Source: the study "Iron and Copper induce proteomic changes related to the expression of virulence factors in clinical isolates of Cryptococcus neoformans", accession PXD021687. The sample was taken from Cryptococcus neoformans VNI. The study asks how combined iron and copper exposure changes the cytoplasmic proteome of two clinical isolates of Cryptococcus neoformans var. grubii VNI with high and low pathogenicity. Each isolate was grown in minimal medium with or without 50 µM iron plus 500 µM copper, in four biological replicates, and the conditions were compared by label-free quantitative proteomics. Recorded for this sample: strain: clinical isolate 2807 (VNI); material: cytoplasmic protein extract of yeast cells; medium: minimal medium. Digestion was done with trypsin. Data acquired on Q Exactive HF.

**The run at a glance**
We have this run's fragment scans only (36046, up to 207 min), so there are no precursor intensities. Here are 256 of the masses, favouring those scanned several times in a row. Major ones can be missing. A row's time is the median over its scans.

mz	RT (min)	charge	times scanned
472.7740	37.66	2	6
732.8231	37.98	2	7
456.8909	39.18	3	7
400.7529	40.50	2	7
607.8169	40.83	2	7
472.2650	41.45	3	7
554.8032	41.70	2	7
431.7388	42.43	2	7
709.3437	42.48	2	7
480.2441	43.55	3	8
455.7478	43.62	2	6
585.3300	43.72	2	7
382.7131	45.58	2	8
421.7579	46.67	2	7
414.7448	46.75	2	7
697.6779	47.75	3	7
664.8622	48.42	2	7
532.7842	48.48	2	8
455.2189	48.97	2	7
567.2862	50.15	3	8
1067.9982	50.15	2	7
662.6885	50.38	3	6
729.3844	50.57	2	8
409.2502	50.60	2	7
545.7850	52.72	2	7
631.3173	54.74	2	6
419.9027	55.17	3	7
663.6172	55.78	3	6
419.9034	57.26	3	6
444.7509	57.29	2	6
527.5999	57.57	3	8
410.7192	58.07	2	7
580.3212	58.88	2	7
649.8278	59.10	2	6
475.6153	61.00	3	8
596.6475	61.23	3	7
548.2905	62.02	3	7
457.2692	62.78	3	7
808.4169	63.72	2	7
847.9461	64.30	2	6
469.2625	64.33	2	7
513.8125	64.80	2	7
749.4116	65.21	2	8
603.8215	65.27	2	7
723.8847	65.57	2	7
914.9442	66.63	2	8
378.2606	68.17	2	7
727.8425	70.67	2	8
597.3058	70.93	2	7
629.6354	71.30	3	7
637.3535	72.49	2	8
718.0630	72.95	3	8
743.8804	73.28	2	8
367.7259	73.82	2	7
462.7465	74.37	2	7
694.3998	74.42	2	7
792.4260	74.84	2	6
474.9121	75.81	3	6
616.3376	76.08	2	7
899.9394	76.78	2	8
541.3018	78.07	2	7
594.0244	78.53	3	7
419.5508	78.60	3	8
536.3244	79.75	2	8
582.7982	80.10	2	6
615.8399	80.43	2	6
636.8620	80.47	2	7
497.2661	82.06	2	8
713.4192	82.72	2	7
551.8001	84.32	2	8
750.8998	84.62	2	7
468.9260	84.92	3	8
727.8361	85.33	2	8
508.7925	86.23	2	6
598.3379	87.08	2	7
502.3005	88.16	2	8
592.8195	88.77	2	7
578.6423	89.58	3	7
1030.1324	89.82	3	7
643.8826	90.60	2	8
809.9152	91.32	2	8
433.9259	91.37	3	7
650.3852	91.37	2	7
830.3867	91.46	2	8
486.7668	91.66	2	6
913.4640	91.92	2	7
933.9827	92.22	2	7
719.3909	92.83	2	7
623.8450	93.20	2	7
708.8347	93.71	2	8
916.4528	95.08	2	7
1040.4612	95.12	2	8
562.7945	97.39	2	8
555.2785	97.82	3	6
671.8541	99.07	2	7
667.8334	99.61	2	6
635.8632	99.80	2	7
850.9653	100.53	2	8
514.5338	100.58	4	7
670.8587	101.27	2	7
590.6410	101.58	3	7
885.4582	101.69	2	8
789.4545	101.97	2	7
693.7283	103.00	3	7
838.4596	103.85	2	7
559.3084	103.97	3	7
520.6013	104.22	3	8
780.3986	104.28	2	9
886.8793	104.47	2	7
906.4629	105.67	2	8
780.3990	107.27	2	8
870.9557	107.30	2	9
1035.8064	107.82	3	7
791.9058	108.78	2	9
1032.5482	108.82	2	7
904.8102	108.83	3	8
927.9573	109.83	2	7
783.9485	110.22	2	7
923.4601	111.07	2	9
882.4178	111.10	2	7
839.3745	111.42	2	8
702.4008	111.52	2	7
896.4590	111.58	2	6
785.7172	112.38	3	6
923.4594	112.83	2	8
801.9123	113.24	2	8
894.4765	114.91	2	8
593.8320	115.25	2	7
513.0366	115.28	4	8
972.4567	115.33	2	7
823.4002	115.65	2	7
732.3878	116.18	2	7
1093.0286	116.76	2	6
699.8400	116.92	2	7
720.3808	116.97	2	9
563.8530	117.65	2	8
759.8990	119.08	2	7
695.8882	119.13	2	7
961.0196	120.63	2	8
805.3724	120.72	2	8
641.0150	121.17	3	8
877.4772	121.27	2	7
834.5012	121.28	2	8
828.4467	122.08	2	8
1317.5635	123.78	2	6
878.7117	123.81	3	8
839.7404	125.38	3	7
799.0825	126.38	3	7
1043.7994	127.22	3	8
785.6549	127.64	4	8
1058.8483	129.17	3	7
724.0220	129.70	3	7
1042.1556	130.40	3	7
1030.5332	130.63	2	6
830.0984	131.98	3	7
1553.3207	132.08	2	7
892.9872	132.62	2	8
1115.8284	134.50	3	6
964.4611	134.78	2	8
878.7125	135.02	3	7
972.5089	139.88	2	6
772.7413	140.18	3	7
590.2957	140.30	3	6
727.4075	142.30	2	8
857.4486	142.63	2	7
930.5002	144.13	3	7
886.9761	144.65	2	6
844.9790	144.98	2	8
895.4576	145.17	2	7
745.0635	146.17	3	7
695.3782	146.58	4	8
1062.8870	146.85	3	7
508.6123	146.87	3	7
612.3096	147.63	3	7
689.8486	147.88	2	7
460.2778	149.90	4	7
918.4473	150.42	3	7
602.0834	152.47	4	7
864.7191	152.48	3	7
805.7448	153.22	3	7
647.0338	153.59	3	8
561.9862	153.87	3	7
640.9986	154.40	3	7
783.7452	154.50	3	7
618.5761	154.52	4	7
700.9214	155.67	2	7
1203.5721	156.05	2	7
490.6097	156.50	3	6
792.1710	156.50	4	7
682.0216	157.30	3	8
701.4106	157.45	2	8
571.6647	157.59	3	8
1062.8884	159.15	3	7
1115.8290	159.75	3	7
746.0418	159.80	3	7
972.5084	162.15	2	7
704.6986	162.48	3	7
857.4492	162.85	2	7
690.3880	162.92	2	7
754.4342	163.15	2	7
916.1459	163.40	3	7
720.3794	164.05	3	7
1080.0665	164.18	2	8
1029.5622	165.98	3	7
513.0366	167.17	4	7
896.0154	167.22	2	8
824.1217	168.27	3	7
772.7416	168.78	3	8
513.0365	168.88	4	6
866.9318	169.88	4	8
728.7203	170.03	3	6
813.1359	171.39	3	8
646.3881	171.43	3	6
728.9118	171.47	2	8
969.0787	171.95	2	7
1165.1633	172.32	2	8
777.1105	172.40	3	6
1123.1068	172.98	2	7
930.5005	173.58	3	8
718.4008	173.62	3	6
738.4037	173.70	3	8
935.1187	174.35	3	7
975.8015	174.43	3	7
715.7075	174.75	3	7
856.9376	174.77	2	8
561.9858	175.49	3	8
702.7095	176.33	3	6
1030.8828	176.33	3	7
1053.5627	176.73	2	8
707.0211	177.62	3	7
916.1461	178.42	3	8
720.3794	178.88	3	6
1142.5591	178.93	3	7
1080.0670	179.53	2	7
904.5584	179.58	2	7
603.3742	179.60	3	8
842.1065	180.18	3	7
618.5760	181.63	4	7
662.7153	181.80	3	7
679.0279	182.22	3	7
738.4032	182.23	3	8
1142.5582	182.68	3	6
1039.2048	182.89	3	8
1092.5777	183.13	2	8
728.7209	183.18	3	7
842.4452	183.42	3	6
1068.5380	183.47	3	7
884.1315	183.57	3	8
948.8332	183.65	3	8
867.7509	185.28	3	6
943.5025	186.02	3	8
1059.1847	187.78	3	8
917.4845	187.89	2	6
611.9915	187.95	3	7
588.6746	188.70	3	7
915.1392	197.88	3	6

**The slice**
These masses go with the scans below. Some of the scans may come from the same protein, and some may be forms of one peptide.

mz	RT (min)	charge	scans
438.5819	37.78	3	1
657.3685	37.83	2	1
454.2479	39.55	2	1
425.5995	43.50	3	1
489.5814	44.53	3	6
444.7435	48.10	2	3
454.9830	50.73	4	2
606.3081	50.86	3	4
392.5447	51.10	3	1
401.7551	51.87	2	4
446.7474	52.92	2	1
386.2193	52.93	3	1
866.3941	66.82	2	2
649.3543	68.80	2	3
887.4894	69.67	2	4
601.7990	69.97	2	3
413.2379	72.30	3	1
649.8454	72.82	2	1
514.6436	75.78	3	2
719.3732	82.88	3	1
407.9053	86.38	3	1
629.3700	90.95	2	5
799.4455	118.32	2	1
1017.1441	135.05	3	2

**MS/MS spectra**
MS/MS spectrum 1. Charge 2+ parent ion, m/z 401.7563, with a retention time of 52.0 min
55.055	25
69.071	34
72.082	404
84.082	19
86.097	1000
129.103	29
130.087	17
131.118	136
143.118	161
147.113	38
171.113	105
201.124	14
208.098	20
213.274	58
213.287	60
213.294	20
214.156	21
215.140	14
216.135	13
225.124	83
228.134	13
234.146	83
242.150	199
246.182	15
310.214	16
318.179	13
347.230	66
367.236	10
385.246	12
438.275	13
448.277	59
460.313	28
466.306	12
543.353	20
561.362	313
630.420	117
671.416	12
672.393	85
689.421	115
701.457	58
Ion assignments: 147.113 y1 +K, 234.146 y2 +S, 347.230 y3 +L, 448.277 y4 +T, 561.362 y5 +L, 689.421 y6 +Q, 242.150 b2 +IQ, 129.103 y1-H2O, 130.087 y1-NH3, 216.135 y2-H2O, 543.353 y5-H2O, 671.416 y6-H2O, 672.393 y6-NH3, 225.124 b2-NH3, 438.275 b4-H2O, 214.156 a2, 201.124 int LS, 215.140 int LT, 84.082 imm(K-NH3), 86.097 imm(L/I)
Sequence: IQLTLSK, 99%
Protein: Small subunit ribosomal protein S9 (CNAG_02331, J9VMN2)

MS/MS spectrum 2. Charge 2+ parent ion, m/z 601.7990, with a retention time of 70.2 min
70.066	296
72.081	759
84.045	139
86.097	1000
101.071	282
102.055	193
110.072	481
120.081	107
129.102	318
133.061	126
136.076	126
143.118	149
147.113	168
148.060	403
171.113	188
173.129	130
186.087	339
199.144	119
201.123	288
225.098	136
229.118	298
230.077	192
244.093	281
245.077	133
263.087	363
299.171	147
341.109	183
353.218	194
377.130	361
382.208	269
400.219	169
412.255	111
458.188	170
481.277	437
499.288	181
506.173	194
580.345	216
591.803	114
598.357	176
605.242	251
Ion assignments: 148.060 y1 +E, 263.087 y2 +D, 377.130 y3 +N, 506.173 y4 +E, 605.242 y5 +V, 171.113 b2 +GL, 299.171 b3 +Q, 400.219 b4 +T, 499.288 b5 +V, 598.357 b6 +V, 245.077 y2-H2O, 382.208 b4-H2O, 481.277 b5-H2O, 580.345 b6-H2O, 143.118 a2, 173.129 int TV-CO, 199.144 int VV, 201.123 int TV, 229.118 int VE, 230.077 int ND, 244.093 int EN, 458.188 int VEND, 72.081 imm(V), 84.045 imm(E-H2O), 86.097 imm(L/I), 101.071 imm(Q), 102.055 imm(E)
Sequence: GLQTVVVENDE, 99%
Protein: Large subunit ribosomal protein L31e (CNAG_00703, J9VFG4)

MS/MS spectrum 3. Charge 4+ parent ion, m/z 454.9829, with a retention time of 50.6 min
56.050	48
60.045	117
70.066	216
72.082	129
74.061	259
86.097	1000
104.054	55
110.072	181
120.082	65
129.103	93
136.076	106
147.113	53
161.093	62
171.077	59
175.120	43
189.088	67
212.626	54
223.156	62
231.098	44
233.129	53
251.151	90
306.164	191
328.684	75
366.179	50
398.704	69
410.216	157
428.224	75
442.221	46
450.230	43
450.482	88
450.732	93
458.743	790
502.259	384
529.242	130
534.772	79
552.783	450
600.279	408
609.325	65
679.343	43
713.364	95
Ion assignments: 175.120 y1 +R, 328.684 y7^2, 410.216 y8^2 +Y, 458.743 y9^2 +P, 306.164 y9^3, 502.259 y10^2 +S, 552.783 y11^2 +T, 609.325 y12^2 +L, 251.151 b2 +HI, 366.179 b3 +D, 529.242 b4 +Y, 600.279 b5 +A, 713.364 b6 +L, 450.230 y9-NH3^2, 398.704 b7-H2O^2, 442.221 b8-H2O^2, 223.156 a2, 450.482 p-H2O^4, 450.732 p-NH3^4, 161.093 int TS-CO, 171.077 int TS-H2O, 189.088 int TS, 60.045 imm(S), 70.066 imm(P), 74.061 imm(T), 86.097 imm(L/I), 110.072 imm(H), 136.076 imm(Y)
Sequence: HIDYALTSPYGGGRPGR, 99%
Protein: Small subunit ribosomal protein S9 (CNAG_02331, J9VMN2)

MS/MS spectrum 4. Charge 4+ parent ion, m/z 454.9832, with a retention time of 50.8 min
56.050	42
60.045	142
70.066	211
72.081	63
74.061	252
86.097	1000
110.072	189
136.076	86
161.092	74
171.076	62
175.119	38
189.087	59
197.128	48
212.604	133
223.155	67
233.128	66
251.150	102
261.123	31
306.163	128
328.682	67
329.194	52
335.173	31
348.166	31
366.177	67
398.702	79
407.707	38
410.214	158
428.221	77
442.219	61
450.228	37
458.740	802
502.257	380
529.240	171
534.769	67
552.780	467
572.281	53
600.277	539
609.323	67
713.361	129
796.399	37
Same precursor as scan 3 and at about the same time. The peaks in common include that scan's y1, y7^2, y8^2, y9^2, y9^3, y10^2, y11^2 and y12^2.
Ion assignments: 175.119 y1 +R, 329.194 y3 +PG, 328.682 y7^2, 410.214 y8^2 +Y, 458.740 y9^2 +P, 306.163 y9^3, 502.257 y10^2 +S, 335.173 y10^3, 552.780 y11^2 +T, 609.323 y12^2 +L, 251.150 b2 +HI, 366.177 b3 +D, 529.240 b4 +Y, 600.277 b5 +A, 713.361 b6 +L, 407.707 b7^2 +T, 450.228 y9-NH3^2, 348.166 b3-H2O, 796.399 b7-H2O, 398.702 b7-H2O^2, 442.219 b8-H2O^2, 572.281 b10-H2O^2, 223.155 a2, 161.092 int TS-CO, 171.076 int TS-H2O, 189.087 int TS, 233.128 int PY-CO, 261.123 int PY, 60.045 imm(S), 70.066 imm(P), 74.061 imm(T), 86.097 imm(L/I), 110.072 imm(H), 136.076 imm(Y)
Sequence: HIDYALTSPYGGGRPGR, 99%
Protein: Small subunit ribosomal protein S9 (CNAG_02331, J9VMN2)

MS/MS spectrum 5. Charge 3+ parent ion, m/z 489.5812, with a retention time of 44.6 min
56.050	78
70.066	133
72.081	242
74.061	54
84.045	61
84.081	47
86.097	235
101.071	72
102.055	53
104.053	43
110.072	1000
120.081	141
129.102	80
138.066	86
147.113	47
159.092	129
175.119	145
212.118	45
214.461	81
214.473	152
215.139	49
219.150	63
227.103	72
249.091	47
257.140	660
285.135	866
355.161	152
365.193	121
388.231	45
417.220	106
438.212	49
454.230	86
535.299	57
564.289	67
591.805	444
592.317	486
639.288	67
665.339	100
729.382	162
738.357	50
Ion assignments: 175.119 y1 +R, 388.231 y4 +AAA, 535.299 y5 +F, 592.317 y6 +G, 729.382 y7 +H, 365.193 y7^2, 591.805 y11^2, 665.339 y12^2 +F, 285.135 b2 +HF, 639.288 b5 +PEQ, 738.357 b6 +V, 438.212 b7^2 +H, 257.140 a2, 227.103 int PE, 355.161 int PEQ, 454.230 int PEQV, 70.066 imm(P), 72.081 imm(V), 84.045 imm(E-H2O), 101.071 imm(Q), 102.055 imm(E), 110.072 imm(H), 120.081 imm(F)
Sequence: HFPEQVHGFAAAR, 99%
Protein: Dienelactone hydrolase domain-containing protein (CNAG_05638, J9W219)

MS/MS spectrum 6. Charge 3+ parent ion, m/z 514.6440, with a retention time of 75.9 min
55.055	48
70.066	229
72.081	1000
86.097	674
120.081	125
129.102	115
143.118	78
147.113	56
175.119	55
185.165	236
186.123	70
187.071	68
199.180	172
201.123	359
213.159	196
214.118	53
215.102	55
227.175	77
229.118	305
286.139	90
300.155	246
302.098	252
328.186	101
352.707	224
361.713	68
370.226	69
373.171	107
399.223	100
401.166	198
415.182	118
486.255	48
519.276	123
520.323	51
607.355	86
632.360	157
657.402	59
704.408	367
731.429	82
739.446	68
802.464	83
Ion assignments: 175.119 y1 +R, 520.323 y4 +FVV, 607.355 y5 +S, 704.408 y6 +P, 352.707 y6^2, 739.446 b7, 370.226 b7^2, 361.713 b7-NH3^2, 129.102 a2, 185.165 int IV-CO, 186.123 int GK, 213.159 int IV, 214.118 int VN, 70.066 imm(P), 72.081 imm(V), 86.097 imm(L/I), 120.081 imm(F)
Sequence: VGKQIVNVPSFVVR, 90%
Protein: Small subunit ribosomal protein S9 (CNAG_02331, J9VMN2)

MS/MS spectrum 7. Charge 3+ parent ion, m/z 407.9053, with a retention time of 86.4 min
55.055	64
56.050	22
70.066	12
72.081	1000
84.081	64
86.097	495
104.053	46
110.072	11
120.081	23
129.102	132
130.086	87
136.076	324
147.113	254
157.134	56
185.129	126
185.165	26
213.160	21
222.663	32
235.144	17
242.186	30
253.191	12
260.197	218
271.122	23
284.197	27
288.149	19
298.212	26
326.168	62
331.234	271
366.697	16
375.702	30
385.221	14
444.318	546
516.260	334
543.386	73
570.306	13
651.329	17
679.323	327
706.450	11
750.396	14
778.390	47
Ion assignments: 147.113 y1 +K, 260.197 y2 +L, 331.234 y3 +A, 444.318 y4 +L, 222.663 y4^2, 543.386 y5 +V, 706.450 y6 +Y, 288.149 b2 +MR, 516.260 b4 +LD, 679.323 b5 +Y, 778.390 b6 +V, 129.102 y1-H2O, 130.086 y1-NH3, 242.186 y2-H2O, 271.122 b2-NH3, 651.329 a5, 750.396 a6, 157.134 int LA-CO, 185.129 int LA, 185.165 int VL-CO, 213.160 int VL, 284.197 int VLA, 298.212 int LAL, 385.221 int RLD, 72.081 imm(V), 84.081 imm(K-NH3), 86.097 imm(L/I), 104.053 imm(M), 136.076 imm(Y)
Sequence: MRLDYVLALK, 99%
Protein: Small subunit ribosomal protein S9 (CNAG_02331, J9VMN2)

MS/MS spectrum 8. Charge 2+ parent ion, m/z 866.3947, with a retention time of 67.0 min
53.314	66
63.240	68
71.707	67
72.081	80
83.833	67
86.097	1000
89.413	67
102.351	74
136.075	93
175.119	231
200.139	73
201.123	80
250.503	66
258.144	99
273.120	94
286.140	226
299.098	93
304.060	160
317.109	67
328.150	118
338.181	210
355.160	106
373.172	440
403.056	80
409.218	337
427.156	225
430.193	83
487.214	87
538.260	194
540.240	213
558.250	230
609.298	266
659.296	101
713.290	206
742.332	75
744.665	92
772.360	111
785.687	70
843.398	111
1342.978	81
Ion assignments: 175.119 y1 +R, 338.181 y2 +Y, 409.218 y3 +A, 538.260 y4 +E, 609.298 y5 +A, 772.360 y6 +Y, 843.398 y7 +A, 286.140 b3 +GDL, 373.172 b4 +S, 430.193 b5 +G, 487.214 b6 +G, 558.250 b7 +A, 659.296 b8 +T, 355.160 b4-H2O, 540.240 b7-H2O, 742.332 b9-H2O, 258.144 a3, 201.123 int LS, 273.120 int SGGA, 86.097 imm(L/I), 136.075 imm(Y)
Sequence: GDLSGGATTEAYAEAYR, 99%
Protein: Dienelactone hydrolase domain-containing protein (CNAG_05638, J9W219)

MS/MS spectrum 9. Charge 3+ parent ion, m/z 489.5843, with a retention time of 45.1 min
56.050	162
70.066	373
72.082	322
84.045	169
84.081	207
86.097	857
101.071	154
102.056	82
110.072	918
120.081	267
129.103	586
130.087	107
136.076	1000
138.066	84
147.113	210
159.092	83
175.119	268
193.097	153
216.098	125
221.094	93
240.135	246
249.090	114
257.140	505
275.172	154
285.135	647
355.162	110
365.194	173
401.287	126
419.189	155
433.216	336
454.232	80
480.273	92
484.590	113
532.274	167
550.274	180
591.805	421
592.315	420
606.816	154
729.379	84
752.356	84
The same precursor as scan 5 and at about the same time. Recurring here: scan 5's b2, y1, y6, y7, y7^2 and y11^2.
Ion assignments: 175.119 y1 +R, 592.315 y6, 729.379 y7 +H, 365.194 y7^2, 591.805 y11^2, 285.135 b2 +HF, 257.140 a2, 355.162 int PEQ, 454.232 int PEQV, 70.066 imm(P), 72.082 imm(V), 84.045 imm(E-H2O), 101.071 imm(Q), 102.056 imm(E), 110.072 imm(H), 120.081 imm(F)
Sequence: HFPEQVHGFAAAR, 90%
Protein: Dienelactone hydrolase domain-containing protein (CNAG_05638, J9W219)

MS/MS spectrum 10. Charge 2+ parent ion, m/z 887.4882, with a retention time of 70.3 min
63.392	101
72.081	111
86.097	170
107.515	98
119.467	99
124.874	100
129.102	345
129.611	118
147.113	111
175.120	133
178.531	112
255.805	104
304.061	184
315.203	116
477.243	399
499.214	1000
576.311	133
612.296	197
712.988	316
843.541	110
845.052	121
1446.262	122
Ion assignments: nothing assigned
Sequence: none found

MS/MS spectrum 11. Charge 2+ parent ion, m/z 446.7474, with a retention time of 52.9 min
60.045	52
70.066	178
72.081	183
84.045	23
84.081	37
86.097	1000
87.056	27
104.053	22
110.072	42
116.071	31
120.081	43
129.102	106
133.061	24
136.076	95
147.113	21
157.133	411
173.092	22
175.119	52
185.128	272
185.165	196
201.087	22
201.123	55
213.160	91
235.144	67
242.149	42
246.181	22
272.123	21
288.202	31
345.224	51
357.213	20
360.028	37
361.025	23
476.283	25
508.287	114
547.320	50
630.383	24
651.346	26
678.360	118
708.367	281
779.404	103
Ion assignments: 175.119 y1 +R, 288.202 y2 +L, 345.224 y3 +G, 508.287 y4 +Y, 651.346 y5 +E(me), 708.367 y6 +G, 779.404 y7 +A, 185.128 b2 +LA, 242.149 b3 +G, 157.133 a2, 173.092 int GE(me)-CO, 201.087 int GE(me), 272.123 int AGE(me), 86.097 imm(L/I), 136.076 imm(Y)
Sequence: LAGE(me)YGLR, 90%
Protein: Small subunit ribosomal protein S9 (CNAG_02331, J9VMN2)

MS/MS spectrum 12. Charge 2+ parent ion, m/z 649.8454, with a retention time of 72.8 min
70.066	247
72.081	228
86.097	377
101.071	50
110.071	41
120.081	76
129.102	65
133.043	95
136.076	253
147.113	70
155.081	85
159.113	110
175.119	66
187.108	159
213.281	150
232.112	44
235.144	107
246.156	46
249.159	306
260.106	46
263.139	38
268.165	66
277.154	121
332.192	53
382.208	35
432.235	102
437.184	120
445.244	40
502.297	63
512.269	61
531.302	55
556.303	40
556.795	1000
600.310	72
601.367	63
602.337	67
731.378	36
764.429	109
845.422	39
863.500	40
Ion assignments: 175.119 y1 +R, 246.156 y2 +A, 432.235 y3 +W, 531.302 y4 +V, 602.337 y5 +A, 731.378 y6 +Q(deam), 845.422 y7 +N, 556.795 y10^2 +PGL, 600.310 y11^2 +S, 187.108 b2 +VS, 159.113 a2, 155.081 int PG, 268.165 int PGL, 382.208 int PGLN, 70.066 imm(P), 72.081 imm(V), 86.097 imm(L/I)
Sequence: VSPGLNQ(deam)AVWAR, 85%; else VSPGLN(deam)QAVWAR, 10%
Protein: Large subunit ribosomal protein L31e (CNAG_00703, J9VFG4)

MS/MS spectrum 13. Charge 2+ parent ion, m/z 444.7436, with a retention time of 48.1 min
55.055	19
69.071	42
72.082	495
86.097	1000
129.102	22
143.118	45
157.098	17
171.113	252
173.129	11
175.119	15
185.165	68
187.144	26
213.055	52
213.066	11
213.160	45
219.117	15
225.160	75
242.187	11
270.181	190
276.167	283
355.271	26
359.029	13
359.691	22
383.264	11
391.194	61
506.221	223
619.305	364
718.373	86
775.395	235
Ion assignments: 175.119 y1 +R, 276.167 y2 +T, 391.194 y3 +D, 506.221 y4 +D, 619.305 y5 +L, 718.373 y6 +V, 359.691 y6^2, 775.395 y7 +G, 171.113 b2 +IG, 270.181 b3 +V, 383.264 b4 +L, 143.118 a2, 242.187 a3, 355.271 a4, 129.102 int GV-CO, 157.098 int GV, 185.165 int VL-CO, 213.160 int VL, 72.082 imm(V), 86.097 imm(L/I)
Sequence: IGVLDDTR, 99%
Protein: Small subunit ribosomal protein S9 (CNAG_02331, J9VMN2)

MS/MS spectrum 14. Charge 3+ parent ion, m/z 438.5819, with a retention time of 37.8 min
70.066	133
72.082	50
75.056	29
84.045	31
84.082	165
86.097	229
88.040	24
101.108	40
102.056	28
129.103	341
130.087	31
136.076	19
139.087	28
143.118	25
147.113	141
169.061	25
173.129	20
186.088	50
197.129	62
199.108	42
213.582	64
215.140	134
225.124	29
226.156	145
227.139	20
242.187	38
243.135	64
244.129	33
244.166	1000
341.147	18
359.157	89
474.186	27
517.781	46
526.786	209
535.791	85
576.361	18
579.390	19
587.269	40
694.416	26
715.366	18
Ion assignments: 147.113 y1 +K, 244.166 y2 +P, 243.135 b2 +EL, 535.791 b9^2, 129.103 y1-H2O, 130.087 y1-NH3, 226.156 y2-H2O, 227.139 y2-NH3, 225.124 b2-H2O, 579.390 b5-H2O, 694.416 b6-H2O, 526.786 b9-H2O^2, 102.056 a1, 215.140 a2, 242.187 int LK, 244.129 int DK, 359.157 int DDK, 474.186 int DDKD, 70.066 imm(P), 84.045 imm(E-H2O), 84.082 imm(K-NH3), 86.097 imm(L/I), 88.040 imm(D), 101.108 imm(K)
Sequence: ELLKLDDKDPK, 90%
Protein: Small subunit ribosomal protein S9 (CNAG_02331, J9VMN2)

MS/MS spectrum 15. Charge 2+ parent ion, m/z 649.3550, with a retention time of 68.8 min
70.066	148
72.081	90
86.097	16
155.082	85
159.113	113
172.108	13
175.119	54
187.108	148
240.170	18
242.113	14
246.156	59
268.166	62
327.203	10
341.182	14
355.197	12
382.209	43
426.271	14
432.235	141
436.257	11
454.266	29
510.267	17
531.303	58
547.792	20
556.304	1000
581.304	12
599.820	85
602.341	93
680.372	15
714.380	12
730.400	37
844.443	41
Relative to scan 12, this peptide measures about 0.98 Da lighter. Recurring here: scan 12's b2, y1, y2, y3, y4 and y5. Shifted by that mass, divided by the ion's charge: scan 12's y6 to 730.400, y7 to 844.443, y10^2 to 556.304, y11^2 to 599.820.
Ion assignments: 175.119 y1 +R, 246.156 y2 +A, 432.235 y3 +W, 531.303 y4 +V, 602.341 y5 +A, 730.400 y6 +Q, 844.443 y7 +N, 556.304 y10^2 +PGL, 599.820 y11^2 +S, 187.108 b2 +VS, 341.182 b4 +PG, 454.266 b5 +L, 547.792 y10-NH3^2, 436.257 b5-H2O, 159.113 a2, 426.271 a5, 155.082 int PG, 242.113 int SPG, 268.166 int PGL, 355.197 int SPGL, 382.209 int PGLN, 510.267 int PGLNQ, 581.304 int PGLNQA, 70.066 imm(P), 72.081 imm(V), 86.097 imm(L/I)
Sequence: VSPGLNQAVWAR, 99%
Protein: Large subunit ribosomal protein L31e (CNAG_00703, J9VFG4)

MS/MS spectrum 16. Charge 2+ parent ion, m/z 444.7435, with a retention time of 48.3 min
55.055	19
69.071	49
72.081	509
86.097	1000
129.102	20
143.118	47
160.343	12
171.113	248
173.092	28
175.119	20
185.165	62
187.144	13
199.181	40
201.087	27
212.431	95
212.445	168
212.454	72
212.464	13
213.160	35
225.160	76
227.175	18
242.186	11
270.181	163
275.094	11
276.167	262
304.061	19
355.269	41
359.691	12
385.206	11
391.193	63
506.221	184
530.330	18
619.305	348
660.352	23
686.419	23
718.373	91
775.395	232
Same precursor as scan 13 and at about the same time. Shared peaks include that scan's y1, y2, y3, y4, y5, y6, y6^2 and y7.
Ion assignments: 175.119 y1 +R, 276.167 y2 +T, 391.193 y3 +D, 506.221 y4 +D, 619.305 y5 +L, 718.373 y6 +V, 359.691 y6^2, 775.395 y7 +G, 171.113 b2 +IG, 270.181 b3 +V, 143.118 a2, 242.186 a3, 185.165 int VL-CO, 213.160 int VL, 385.206 int GVLD, 72.081 imm(V), 86.097 imm(L/I)
Sequence: IGVLDDTR, 99%
Protein: Small subunit ribosomal protein S9 (CNAG_02331, J9VMN2)

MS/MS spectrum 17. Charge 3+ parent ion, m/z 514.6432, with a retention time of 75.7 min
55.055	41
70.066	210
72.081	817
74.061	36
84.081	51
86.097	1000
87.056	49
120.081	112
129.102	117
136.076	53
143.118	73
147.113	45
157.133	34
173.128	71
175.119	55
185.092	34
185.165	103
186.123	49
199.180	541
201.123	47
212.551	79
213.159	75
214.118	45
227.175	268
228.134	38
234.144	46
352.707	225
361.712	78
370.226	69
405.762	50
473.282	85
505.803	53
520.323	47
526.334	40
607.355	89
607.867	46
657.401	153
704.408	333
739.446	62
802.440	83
The same precursor as scan 6 and at about the same time. The peaks in common include scan 6's b7, b7^2, y1, y4, y5, y6 and y6^2.
Ion assignments: 175.119 y1 +R, 520.323 y4 +FVV, 607.355 y5 +S, 704.408 y6 +P, 352.707 y6^2, 526.334 b5, 739.446 b7 +VN, 370.226 b7^2, 361.712 b7-NH3^2, 129.102 a2, 185.092 int PS, 185.165 int IV-CO, 186.123 int GK, 213.159 int IV, 214.118 int VN, 70.066 imm(P), 72.081 imm(V), 84.081 imm(K-NH3), 86.097 imm(L/I), 87.056 imm(N), 120.081 imm(F)
Sequence: VGKQIVNVPSFVVR, 90%
Protein: Small subunit ribosomal protein S9 (CNAG_02331, J9VMN2)

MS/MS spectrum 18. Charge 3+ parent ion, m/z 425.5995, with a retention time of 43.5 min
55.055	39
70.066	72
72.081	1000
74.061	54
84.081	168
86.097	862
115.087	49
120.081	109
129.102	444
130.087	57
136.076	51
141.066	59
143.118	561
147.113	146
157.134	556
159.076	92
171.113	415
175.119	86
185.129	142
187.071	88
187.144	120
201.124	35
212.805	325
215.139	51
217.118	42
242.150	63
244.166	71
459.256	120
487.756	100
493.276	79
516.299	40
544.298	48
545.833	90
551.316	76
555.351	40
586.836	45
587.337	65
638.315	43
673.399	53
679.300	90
Ion assignments: 147.113 y1 +K, 74.061 y1^2, 493.276 y4 +FAQ, 545.833 y9^2, 185.129 b2 +AI, 555.351 b5 +KEI, 129.102 y1-H2O, 130.087 y1-NH3, 157.134 a2, 72.081 imm(V), 84.081 imm(K-NH3), 86.097 imm(L/I), 120.081 imm(F)
Sequence: AIKEIVKFAQK, 90%
Protein: Large subunit ribosomal protein L31e (CNAG_00703, J9VFG4)

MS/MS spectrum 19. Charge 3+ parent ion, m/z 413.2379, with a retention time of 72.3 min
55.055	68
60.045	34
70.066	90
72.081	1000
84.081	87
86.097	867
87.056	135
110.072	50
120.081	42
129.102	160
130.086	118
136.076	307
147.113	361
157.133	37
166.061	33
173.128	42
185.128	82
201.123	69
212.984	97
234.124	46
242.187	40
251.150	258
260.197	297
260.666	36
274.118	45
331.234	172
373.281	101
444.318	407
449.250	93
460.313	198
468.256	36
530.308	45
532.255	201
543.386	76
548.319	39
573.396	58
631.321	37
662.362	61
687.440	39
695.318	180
Compared with scan 7, this peptide measures about 16.00 Da heavier. Recurring here: that scan's y1, y2, y3, y4 and y5. Moved by the same mass: that scan's b4 to 532.255, b5 to 695.318.
Ion assignments: 147.113 y1 +K, 260.197 y2 +L, 331.234 y3 +A, 444.318 y4 +L, 543.386 y5 +V, 532.255 b4, 695.318 b5 +Y, 129.102 y1-H2O, 130.086 y1-NH3, 242.187 y2-H2O, 468.256 b4-CH4SO, 631.321 b5-CH4SO, 157.133 int LA-CO, 185.128 int LA, 72.081 imm(V), 84.081 imm(K-NH3), 86.097 imm(L/I), 136.076 imm(Y)
Sequence: M(ox)RLDYVLALK, 99%
Protein: Small subunit ribosomal protein S9 (CNAG_02331, J9VMN2)
Further peaks fit a co-eluting peptide: LHPTVNLSILK, 3+, precursor 412.25. Ions: 251.150 b2, 373.281 y3, 449.250 b4, 460.313 y4, 548.319 b5, 573.396 y5, 662.362 b6, 687.440 y6

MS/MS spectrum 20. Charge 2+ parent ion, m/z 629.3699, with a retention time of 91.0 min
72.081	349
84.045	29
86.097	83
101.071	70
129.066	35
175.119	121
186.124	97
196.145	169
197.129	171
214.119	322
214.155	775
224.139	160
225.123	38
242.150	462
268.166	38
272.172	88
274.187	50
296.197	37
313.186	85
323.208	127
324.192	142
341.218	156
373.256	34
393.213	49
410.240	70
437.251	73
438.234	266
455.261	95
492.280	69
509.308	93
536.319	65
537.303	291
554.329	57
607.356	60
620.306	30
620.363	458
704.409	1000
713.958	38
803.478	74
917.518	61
Compared with scan 17, the neutral mass is about 284.18 Da lighter. Shared peaks include scan 17's y1, y5 and y6. Moved by the same mass: scan 17's b5 to 242.150 (b2 here), b7 to 455.261 (b4 here).
Ion assignments: 175.119 y1 +R, 274.187 y2 +V, 373.256 y3 +V, 607.356 y5 +SF, 704.409 y6 +P, 803.478 y7 +V, 917.518 y8 +N, 242.150 b2 +QI, 341.218 b3 +V, 455.261 b4 +N, 554.329 b5 +V, 224.139 b2-H2O, 225.123 b2-NH3, 323.208 b3-H2O, 324.192 b3-NH3, 437.251 b4-H2O, 438.234 b4-NH3, 536.319 b5-H2O, 537.303 b5-NH3, 101.071 a1, 214.155 a2, 620.363 p-H2O^2, 186.124 int VN-CO, 197.129 int VP, 214.119 int VN, 313.186 int VNV, 410.240 int VNVP, 72.081 imm(V), 84.045 imm(Q-NH3), 86.097 imm(L/I)
Sequence: QIVNVPSFVVR, 99%
Protein: Small subunit ribosomal protein S9 (CNAG_02331, J9VMN2)

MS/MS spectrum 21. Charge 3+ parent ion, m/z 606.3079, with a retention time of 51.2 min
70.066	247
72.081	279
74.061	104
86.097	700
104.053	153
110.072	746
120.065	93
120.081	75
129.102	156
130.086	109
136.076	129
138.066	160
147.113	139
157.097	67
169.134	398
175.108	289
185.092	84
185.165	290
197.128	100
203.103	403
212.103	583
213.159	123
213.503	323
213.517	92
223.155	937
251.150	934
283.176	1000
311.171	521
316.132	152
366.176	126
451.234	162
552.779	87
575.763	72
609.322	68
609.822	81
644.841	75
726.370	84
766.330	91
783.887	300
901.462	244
Same neutral mass as scan 3, in a different charge state. The peaks in common include scan 3's b2, b3, y11^2 and y12^2.
Ion assignments: 552.779 y11^2, 609.322 y12^2 +L, 644.841 y13^2 +A, 726.370 y14^2 +Y, 783.887 y15^2 +D, 251.150 b2 +HI, 366.176 b3 +D, 223.155 a2, 157.097 int SP-CO, 185.092 int SP, 70.066 imm(P), 74.061 imm(T), 86.097 imm(L/I), 110.072 imm(H), 136.076 imm(Y), 609.822 y12^2 isotope
Sequence: HIDYALTSPYGGGRPGR, 90%
Protein: Small subunit ribosomal protein S9 (CNAG_02331, J9VMN2)

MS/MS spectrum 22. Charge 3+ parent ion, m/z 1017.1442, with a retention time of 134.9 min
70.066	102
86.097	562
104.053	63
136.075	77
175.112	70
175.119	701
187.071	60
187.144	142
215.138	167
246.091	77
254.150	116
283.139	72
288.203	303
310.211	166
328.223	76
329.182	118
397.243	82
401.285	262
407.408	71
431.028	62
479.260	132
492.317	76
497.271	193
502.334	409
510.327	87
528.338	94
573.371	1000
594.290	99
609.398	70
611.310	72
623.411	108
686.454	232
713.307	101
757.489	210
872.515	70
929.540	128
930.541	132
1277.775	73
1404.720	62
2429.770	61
Ion assignments: 175.119 y1 +R, 288.203 y2 +I, 401.285 y3 +I, 872.515 y8, 929.540 y9 +G, 86.097 imm(L/I), 136.075 imm(Y), 930.541 y9 isotope
Sequence: HLDYSSSSEEDEVVDLEWGVASDVIIR, 60%
Protein: HTH APSES-type domain-containing protein (CNAG_05349, J9W3J4), if the peptide is right

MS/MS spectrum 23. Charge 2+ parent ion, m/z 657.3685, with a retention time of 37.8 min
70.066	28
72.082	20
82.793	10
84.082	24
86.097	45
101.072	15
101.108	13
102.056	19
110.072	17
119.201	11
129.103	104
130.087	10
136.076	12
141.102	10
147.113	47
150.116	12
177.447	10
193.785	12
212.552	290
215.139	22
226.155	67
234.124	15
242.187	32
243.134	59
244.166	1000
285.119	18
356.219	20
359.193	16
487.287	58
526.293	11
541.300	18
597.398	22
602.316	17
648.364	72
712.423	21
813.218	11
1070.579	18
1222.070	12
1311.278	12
Same neutral mass as scan 14, in a different charge state and at about the same time. Recurring here: that scan's b2, y1 and y2.
Ion assignments: 147.113 y1 +K, 244.166 y2 +P, 359.193 y3 +D, 487.287 y4 +K, 602.316 y5 +D, 243.134 b2 +EL, 356.219 b3 +L, 597.398 b5 +KL, 712.423 b6 +D, 1070.579 b9 +DKD, 129.103 y1-H2O, 130.087 y1-NH3, 226.155 y2-H2O, 102.056 a1, 215.139 a2, 648.364 p-H2O^2, 242.187 int LK, 70.066 imm(P), 84.082 imm(K-NH3), 86.097 imm(L/I), 101.108 imm(K)
Sequence: ELLKLDDKDPK, 99%
Protein: Small subunit ribosomal protein S9 (CNAG_02331, J9VMN2)

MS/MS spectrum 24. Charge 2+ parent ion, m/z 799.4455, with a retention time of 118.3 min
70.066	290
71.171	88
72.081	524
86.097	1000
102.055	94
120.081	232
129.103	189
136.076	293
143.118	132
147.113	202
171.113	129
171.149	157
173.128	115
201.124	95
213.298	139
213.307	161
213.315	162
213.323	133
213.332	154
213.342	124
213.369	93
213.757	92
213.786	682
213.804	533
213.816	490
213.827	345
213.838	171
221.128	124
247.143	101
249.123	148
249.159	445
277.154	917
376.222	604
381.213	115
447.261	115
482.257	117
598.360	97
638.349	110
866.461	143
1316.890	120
Ion assignments: 147.113 y1 +K, 381.213 y3 +SF, 482.257 y4 +T, 638.349 y6 +GV, 866.461 y8 +VE, 277.154 b2 +LY, 376.222 b3 +V, 129.103 y1-H2O, 249.159 a2, 143.118 int VA-CO, 171.113 int VA, 173.128 int VT-CO, 201.124 int VT, 72.081 imm(V), 86.097 imm(L/I), 102.055 imm(E), 120.081 imm(F), 136.076 imm(Y)
Sequence: LYVVASVVEGVTSFK, 99%
Protein: Large subunit ribosomal protein L31e (CNAG_00703, J9VFG4)

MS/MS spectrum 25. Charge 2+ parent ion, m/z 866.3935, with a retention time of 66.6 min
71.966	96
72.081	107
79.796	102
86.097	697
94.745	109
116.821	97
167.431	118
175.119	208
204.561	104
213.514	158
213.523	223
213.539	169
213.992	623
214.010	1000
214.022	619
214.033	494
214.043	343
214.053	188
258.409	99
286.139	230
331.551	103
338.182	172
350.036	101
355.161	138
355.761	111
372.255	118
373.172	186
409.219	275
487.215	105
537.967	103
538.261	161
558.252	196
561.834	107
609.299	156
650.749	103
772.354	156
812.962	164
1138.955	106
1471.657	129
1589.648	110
Same precursor as scan 8 and at about the same time. Shared peaks include that scan's b4, b6, b7, y1, y2, y3, y4 and y5.
Ion assignments: 175.119 y1 +R, 338.182 y2 +Y, 409.219 y3 +A, 538.261 y4 +E, 609.299 y5 +A, 286.139 b3 +GDL, 373.172 b4 +S, 487.215 b6 +GG, 558.252 b7 +A, 355.161 b4-H2O, 86.097 imm(L/I)
Sequence: GDLSGGATTEAYAEAYR, 99%
Protein: Dienelactone hydrolase domain-containing protein (CNAG_05638, J9W219)

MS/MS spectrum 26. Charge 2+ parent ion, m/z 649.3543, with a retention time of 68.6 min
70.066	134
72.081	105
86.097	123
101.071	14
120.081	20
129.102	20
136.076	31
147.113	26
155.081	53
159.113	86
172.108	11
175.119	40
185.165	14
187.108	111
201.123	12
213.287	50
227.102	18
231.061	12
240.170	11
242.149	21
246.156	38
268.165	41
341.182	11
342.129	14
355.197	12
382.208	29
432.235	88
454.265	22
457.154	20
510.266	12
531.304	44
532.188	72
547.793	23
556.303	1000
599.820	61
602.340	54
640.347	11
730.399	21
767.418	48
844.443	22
The same precursor as scan 15 and at about the same time. Shared peaks include that scan's y2, y3, y4, y5, y6, y7, y10^2 and y11^2.
Ion assignments: 175.119 y1 +R, 246.156 y2 +A, 432.235 y3 +W, 531.304 y4 +V, 602.340 y5 +A, 730.399 y6 +Q, 844.443 y7 +N, 556.303 y10^2 +PGL, 599.820 y11^2 +S, 187.108 b2 +VS, 341.182 b4 +PG, 454.265 b5 +L, 547.793 y10-NH3^2, 159.113 a2, 640.347 p-H2O^2, 155.081 int PG, 268.165 int PGL, 355.197 int SPGL, 382.208 int PGLN, 510.266 int PGLNQ, 70.066 imm(P), 72.081 imm(V), 86.097 imm(L/I), 101.071 imm(Q)
Sequence: VSPGLNQAVWAR, 99%
Protein: Large subunit ribosomal protein L31e (CNAG_00703, J9VFG4)

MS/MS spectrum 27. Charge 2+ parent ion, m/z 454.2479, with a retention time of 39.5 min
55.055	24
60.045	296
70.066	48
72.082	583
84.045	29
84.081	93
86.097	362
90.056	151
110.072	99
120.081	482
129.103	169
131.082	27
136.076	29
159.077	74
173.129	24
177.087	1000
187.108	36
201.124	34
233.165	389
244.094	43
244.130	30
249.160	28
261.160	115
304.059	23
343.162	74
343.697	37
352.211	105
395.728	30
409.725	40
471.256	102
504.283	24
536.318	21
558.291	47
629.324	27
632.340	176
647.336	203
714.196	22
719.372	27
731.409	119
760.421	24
Ion assignments: 90.056 y1 +A, 177.087 y2 +S, 647.336 y6, 760.421 y7 +L, 261.160 b2 +FL, 504.283 b4 +KD, 632.340 b5 +Q, 731.409 b6 +V, 409.725 b7^2 +S, 159.077 y2-H2O, 629.324 y6-H2O, 244.130 b4-NH3^2, 233.165 a2, 187.108 int VS, 244.094 int DQ, 343.162 int DQV, 471.256 int KDQV, 60.045 imm(S), 72.082 imm(V), 84.045 imm(Q-NH3), 84.081 imm(K-NH3), 86.097 imm(L/I), 120.081 imm(F)
Sequence: FLKDQVSA, 99%
Protein: Dienelactone hydrolase domain-containing protein (CNAG_05638, J9W219)

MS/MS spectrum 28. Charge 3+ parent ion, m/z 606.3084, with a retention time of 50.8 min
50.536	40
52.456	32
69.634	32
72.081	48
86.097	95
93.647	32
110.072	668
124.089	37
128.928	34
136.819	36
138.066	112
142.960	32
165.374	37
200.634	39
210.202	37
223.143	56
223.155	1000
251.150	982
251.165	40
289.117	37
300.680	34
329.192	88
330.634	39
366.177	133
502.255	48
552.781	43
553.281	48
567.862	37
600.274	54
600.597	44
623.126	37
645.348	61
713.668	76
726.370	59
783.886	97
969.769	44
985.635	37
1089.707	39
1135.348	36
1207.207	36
Same neutral mass as scan 4, in a different charge state and at about the same time. Recurring here: scan 4's b2, b3, b5, y3, y10^2 and y11^2.
Ion assignments: 329.192 y3 +PGR, 502.255 y10^2, 552.781 y11^2 +T, 726.370 y14^2 +YAL, 783.886 y15^2 +D, 251.150 b2 +HI, 366.177 b3 +D, 600.274 b5 +YA, 223.155 a2, 86.097 imm(L/I), 110.072 imm(H), 553.281 y11^2 isotope
Sequence: HIDYALTSPYGGGRPGR, 90%
Protein: Small subunit ribosomal protein S9 (CNAG_02331, J9VMN2)

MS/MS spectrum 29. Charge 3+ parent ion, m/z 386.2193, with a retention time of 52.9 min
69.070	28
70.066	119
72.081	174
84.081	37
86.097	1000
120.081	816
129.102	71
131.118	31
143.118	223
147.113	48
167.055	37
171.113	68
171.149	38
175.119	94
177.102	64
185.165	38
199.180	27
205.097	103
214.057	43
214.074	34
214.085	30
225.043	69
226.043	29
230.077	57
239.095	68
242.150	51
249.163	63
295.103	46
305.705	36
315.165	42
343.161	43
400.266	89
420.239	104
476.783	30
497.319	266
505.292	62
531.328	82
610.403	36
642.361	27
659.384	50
Ion assignments: nothing assigned
Sequence: unknown

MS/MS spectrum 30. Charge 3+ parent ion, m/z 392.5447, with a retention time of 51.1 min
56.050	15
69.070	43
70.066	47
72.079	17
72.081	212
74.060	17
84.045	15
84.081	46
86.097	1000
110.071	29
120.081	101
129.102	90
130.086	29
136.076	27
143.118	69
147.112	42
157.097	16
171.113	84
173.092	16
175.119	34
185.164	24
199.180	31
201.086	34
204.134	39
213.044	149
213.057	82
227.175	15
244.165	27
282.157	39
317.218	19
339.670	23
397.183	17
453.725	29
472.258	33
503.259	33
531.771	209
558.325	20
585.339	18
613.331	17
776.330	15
Compared with scan 13, the neutral mass is about 287.14 Da heavier. The peaks in common include scan 13's b2 and y1. Moved by the same mass, divided by the ion's charge: scan 13's y6^2 to 503.259 (y8^2 here).
Ion assignments: 175.119 y1 +R, 282.157 y4^2 +TRM, 339.670 y5^2 +D, 397.183 y6^2 +D, 453.725 y7^2 +L, 503.259 y8^2 +V, 531.771 y9^2 +G, 171.113 b2 +IG, 776.330 y6-NH3, 143.118 a2, 129.102 int GV-CO, 157.097 int GV, 72.081 imm(V), 74.060 imm(T), 86.097 imm(L/I)
Sequence: IGVLDDTRMR, 99%
Protein: Small subunit ribosomal protein S9 (CNAG_02331, J9VMN2)

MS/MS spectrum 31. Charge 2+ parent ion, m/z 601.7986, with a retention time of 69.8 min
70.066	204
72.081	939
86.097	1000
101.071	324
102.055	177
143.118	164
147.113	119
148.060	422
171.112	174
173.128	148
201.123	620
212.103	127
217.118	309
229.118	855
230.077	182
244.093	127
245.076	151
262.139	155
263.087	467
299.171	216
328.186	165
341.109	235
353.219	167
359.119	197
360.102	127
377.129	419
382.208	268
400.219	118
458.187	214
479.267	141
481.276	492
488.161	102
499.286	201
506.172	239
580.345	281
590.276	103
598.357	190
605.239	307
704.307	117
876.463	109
The same precursor as scan 2 and at about the same time. The peaks in common include that scan's b4, b5, b6, y1, y2, y3, y4 and y5.
Ion assignments: 148.060 y1 +E, 263.087 y2 +D, 377.129 y3 +N, 506.172 y4 +E, 605.239 y5 +V, 704.307 y6 +V, 171.112 b2 +GL, 299.171 b3 +Q, 400.219 b4 +T, 499.286 b5 +V, 598.357 b6 +V, 245.076 y2-H2O, 359.119 y3-H2O, 360.102 y3-NH3, 488.161 y4-H2O, 382.208 b4-H2O, 481.276 b5-H2O, 580.345 b6-H2O, 143.118 a2, 173.128 int TV-CO, 201.123 int TV, 229.118 int VE, 230.077 int ND, 244.093 int EN, 328.186 int VVE, 458.187 int VEND, 72.081 imm(V), 86.097 imm(L/I), 101.071 imm(Q), 102.055 imm(E)
Sequence: GLQTVVVENDE, 99%
Protein: Large subunit ribosomal protein L31e (CNAG_00703, J9VFG4)

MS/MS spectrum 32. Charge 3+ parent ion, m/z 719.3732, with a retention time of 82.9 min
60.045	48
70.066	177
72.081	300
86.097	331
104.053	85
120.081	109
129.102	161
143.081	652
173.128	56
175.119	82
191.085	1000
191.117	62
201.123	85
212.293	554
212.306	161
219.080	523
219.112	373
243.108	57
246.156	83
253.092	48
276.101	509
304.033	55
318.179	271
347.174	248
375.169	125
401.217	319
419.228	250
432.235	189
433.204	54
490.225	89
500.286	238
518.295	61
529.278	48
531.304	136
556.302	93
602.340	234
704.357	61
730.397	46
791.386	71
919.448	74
Compared with scan 15, the neutral mass is about 858.40 Da heavier. Recurring here: scan 15's y1, y2, y3, y4, y5, y6 and y10^2.
Ion assignments: 175.119 y1 +R, 246.156 y2 +A, 432.235 y3 +W, 531.304 y4 +V, 602.340 y5 +A, 730.397 y6 +Q, 556.302 y10^2, 219.080 b2 +SM, 276.101 b3 +G, 375.169 b4 +V, 60.045 a1, 191.085 a2, 347.174 a4, 243.108 int NQ, 70.066 imm(P), 72.081 imm(V), 86.097 imm(L/I), 104.053 imm(M)
Sequence: SMGVNDVRVSPGLNQAVWAR, 99%
Protein: Large subunit ribosomal protein L31e (CNAG_00703, J9VFG4)

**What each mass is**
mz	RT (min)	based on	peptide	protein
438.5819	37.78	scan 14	ELLKLDDKDPK	Small subunit ribosomal protein S9 (J9VMN2)
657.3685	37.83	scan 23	ELLKLDDKDPK	Small subunit ribosomal protein S9 (J9VMN2)
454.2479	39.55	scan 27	FLKDQVSA	Dienelactone hydrolase domain-containing protein (J9W219)
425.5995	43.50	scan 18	AIKEIVKFAQK	Large subunit ribosomal protein L31e (J9VFG4)
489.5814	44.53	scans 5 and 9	HFPEQVHGFAAAR	Dienelactone hydrolase domain-containing protein (J9W219)
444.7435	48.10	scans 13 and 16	IGVLDDTR	Small subunit ribosomal protein S9 (J9VMN2)
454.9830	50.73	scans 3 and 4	HIDYALTSPYGGGRPGR	Small subunit ribosomal protein S9 (J9VMN2)
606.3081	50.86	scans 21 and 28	HIDYALTSPYGGGRPGR	Small subunit ribosomal protein S9 (J9VMN2)
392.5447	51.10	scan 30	IGVLDDTRMR	Small subunit ribosomal protein S9 (J9VMN2)
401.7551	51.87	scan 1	IQLTLSK	Small subunit ribosomal protein S9 (J9VMN2)
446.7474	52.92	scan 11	LAGE(me)YGLR	Small subunit ribosomal protein S9 (J9VMN2)
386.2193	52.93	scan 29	unassigned	-
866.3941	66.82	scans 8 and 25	GDLSGGATTEAYAEAYR	Dienelactone hydrolase domain-containing protein (J9W219)
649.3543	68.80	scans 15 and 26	VSPGLNQAVWAR	Large subunit ribosomal protein L31e (J9VFG4)
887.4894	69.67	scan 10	unassigned	-
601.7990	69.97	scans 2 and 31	GLQTVVVENDE	Large subunit ribosomal protein L31e (J9VFG4)
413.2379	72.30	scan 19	M(ox)RLDYVLALK	Small subunit ribosomal protein S9 (J9VMN2)
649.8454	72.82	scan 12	VSPGLNQ(deam)AVWAR (site uncertain)	Large subunit ribosomal protein L31e (J9VFG4)
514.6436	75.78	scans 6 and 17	VGKQIVNVPSFVVR	Small subunit ribosomal protein S9 (J9VMN2)
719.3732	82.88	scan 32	SMGVNDVRVSPGLNQAVWAR	Large subunit ribosomal protein L31e (J9VFG4)
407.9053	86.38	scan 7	MRLDYVLALK	Small subunit ribosomal protein S9 (J9VMN2)
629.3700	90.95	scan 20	QIVNVPSFVVR	Small subunit ribosomal protein S9 (J9VMN2)
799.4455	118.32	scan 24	LYVVASVVEGVTSFK	Large subunit ribosomal protein L31e (J9VFG4)
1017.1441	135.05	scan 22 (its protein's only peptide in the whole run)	HLDYSSSSEEDEVVDLEWGVASDVIIR (uncertain)	HTH APSES-type domain-containing protein (J9W3J4), if the peptide is right (rests on one peptide)

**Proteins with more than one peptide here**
- Scans 1, 3, 4, 6, 7, 11, 13, 14, 16, 17, 19, 20, 21, 23, 28 and 30: 9 peptides of Small subunit ribosomal protein S9 (CNAG_02331, J9VMN2). These scans cover residues 30-37, 45-51, 58-68, 83-100, 136-149 and 155-171 of its 193 residues.
- Scans 2, 12, 15, 18, 24, 26, 31 and 32: 5 peptides of Large subunit ribosomal protein L31e (CNAG_00703, J9VFG4). These scans cover residues 44-74 and 101-126 of its 126 residues.
- Scans 5, 8, 9, 25 and 27: 3 peptides of Dienelactone hydrolase domain-containing protein (CNAG_05638, J9W219). These scans cover residues 200-229 and 234-241 of its 241 residues.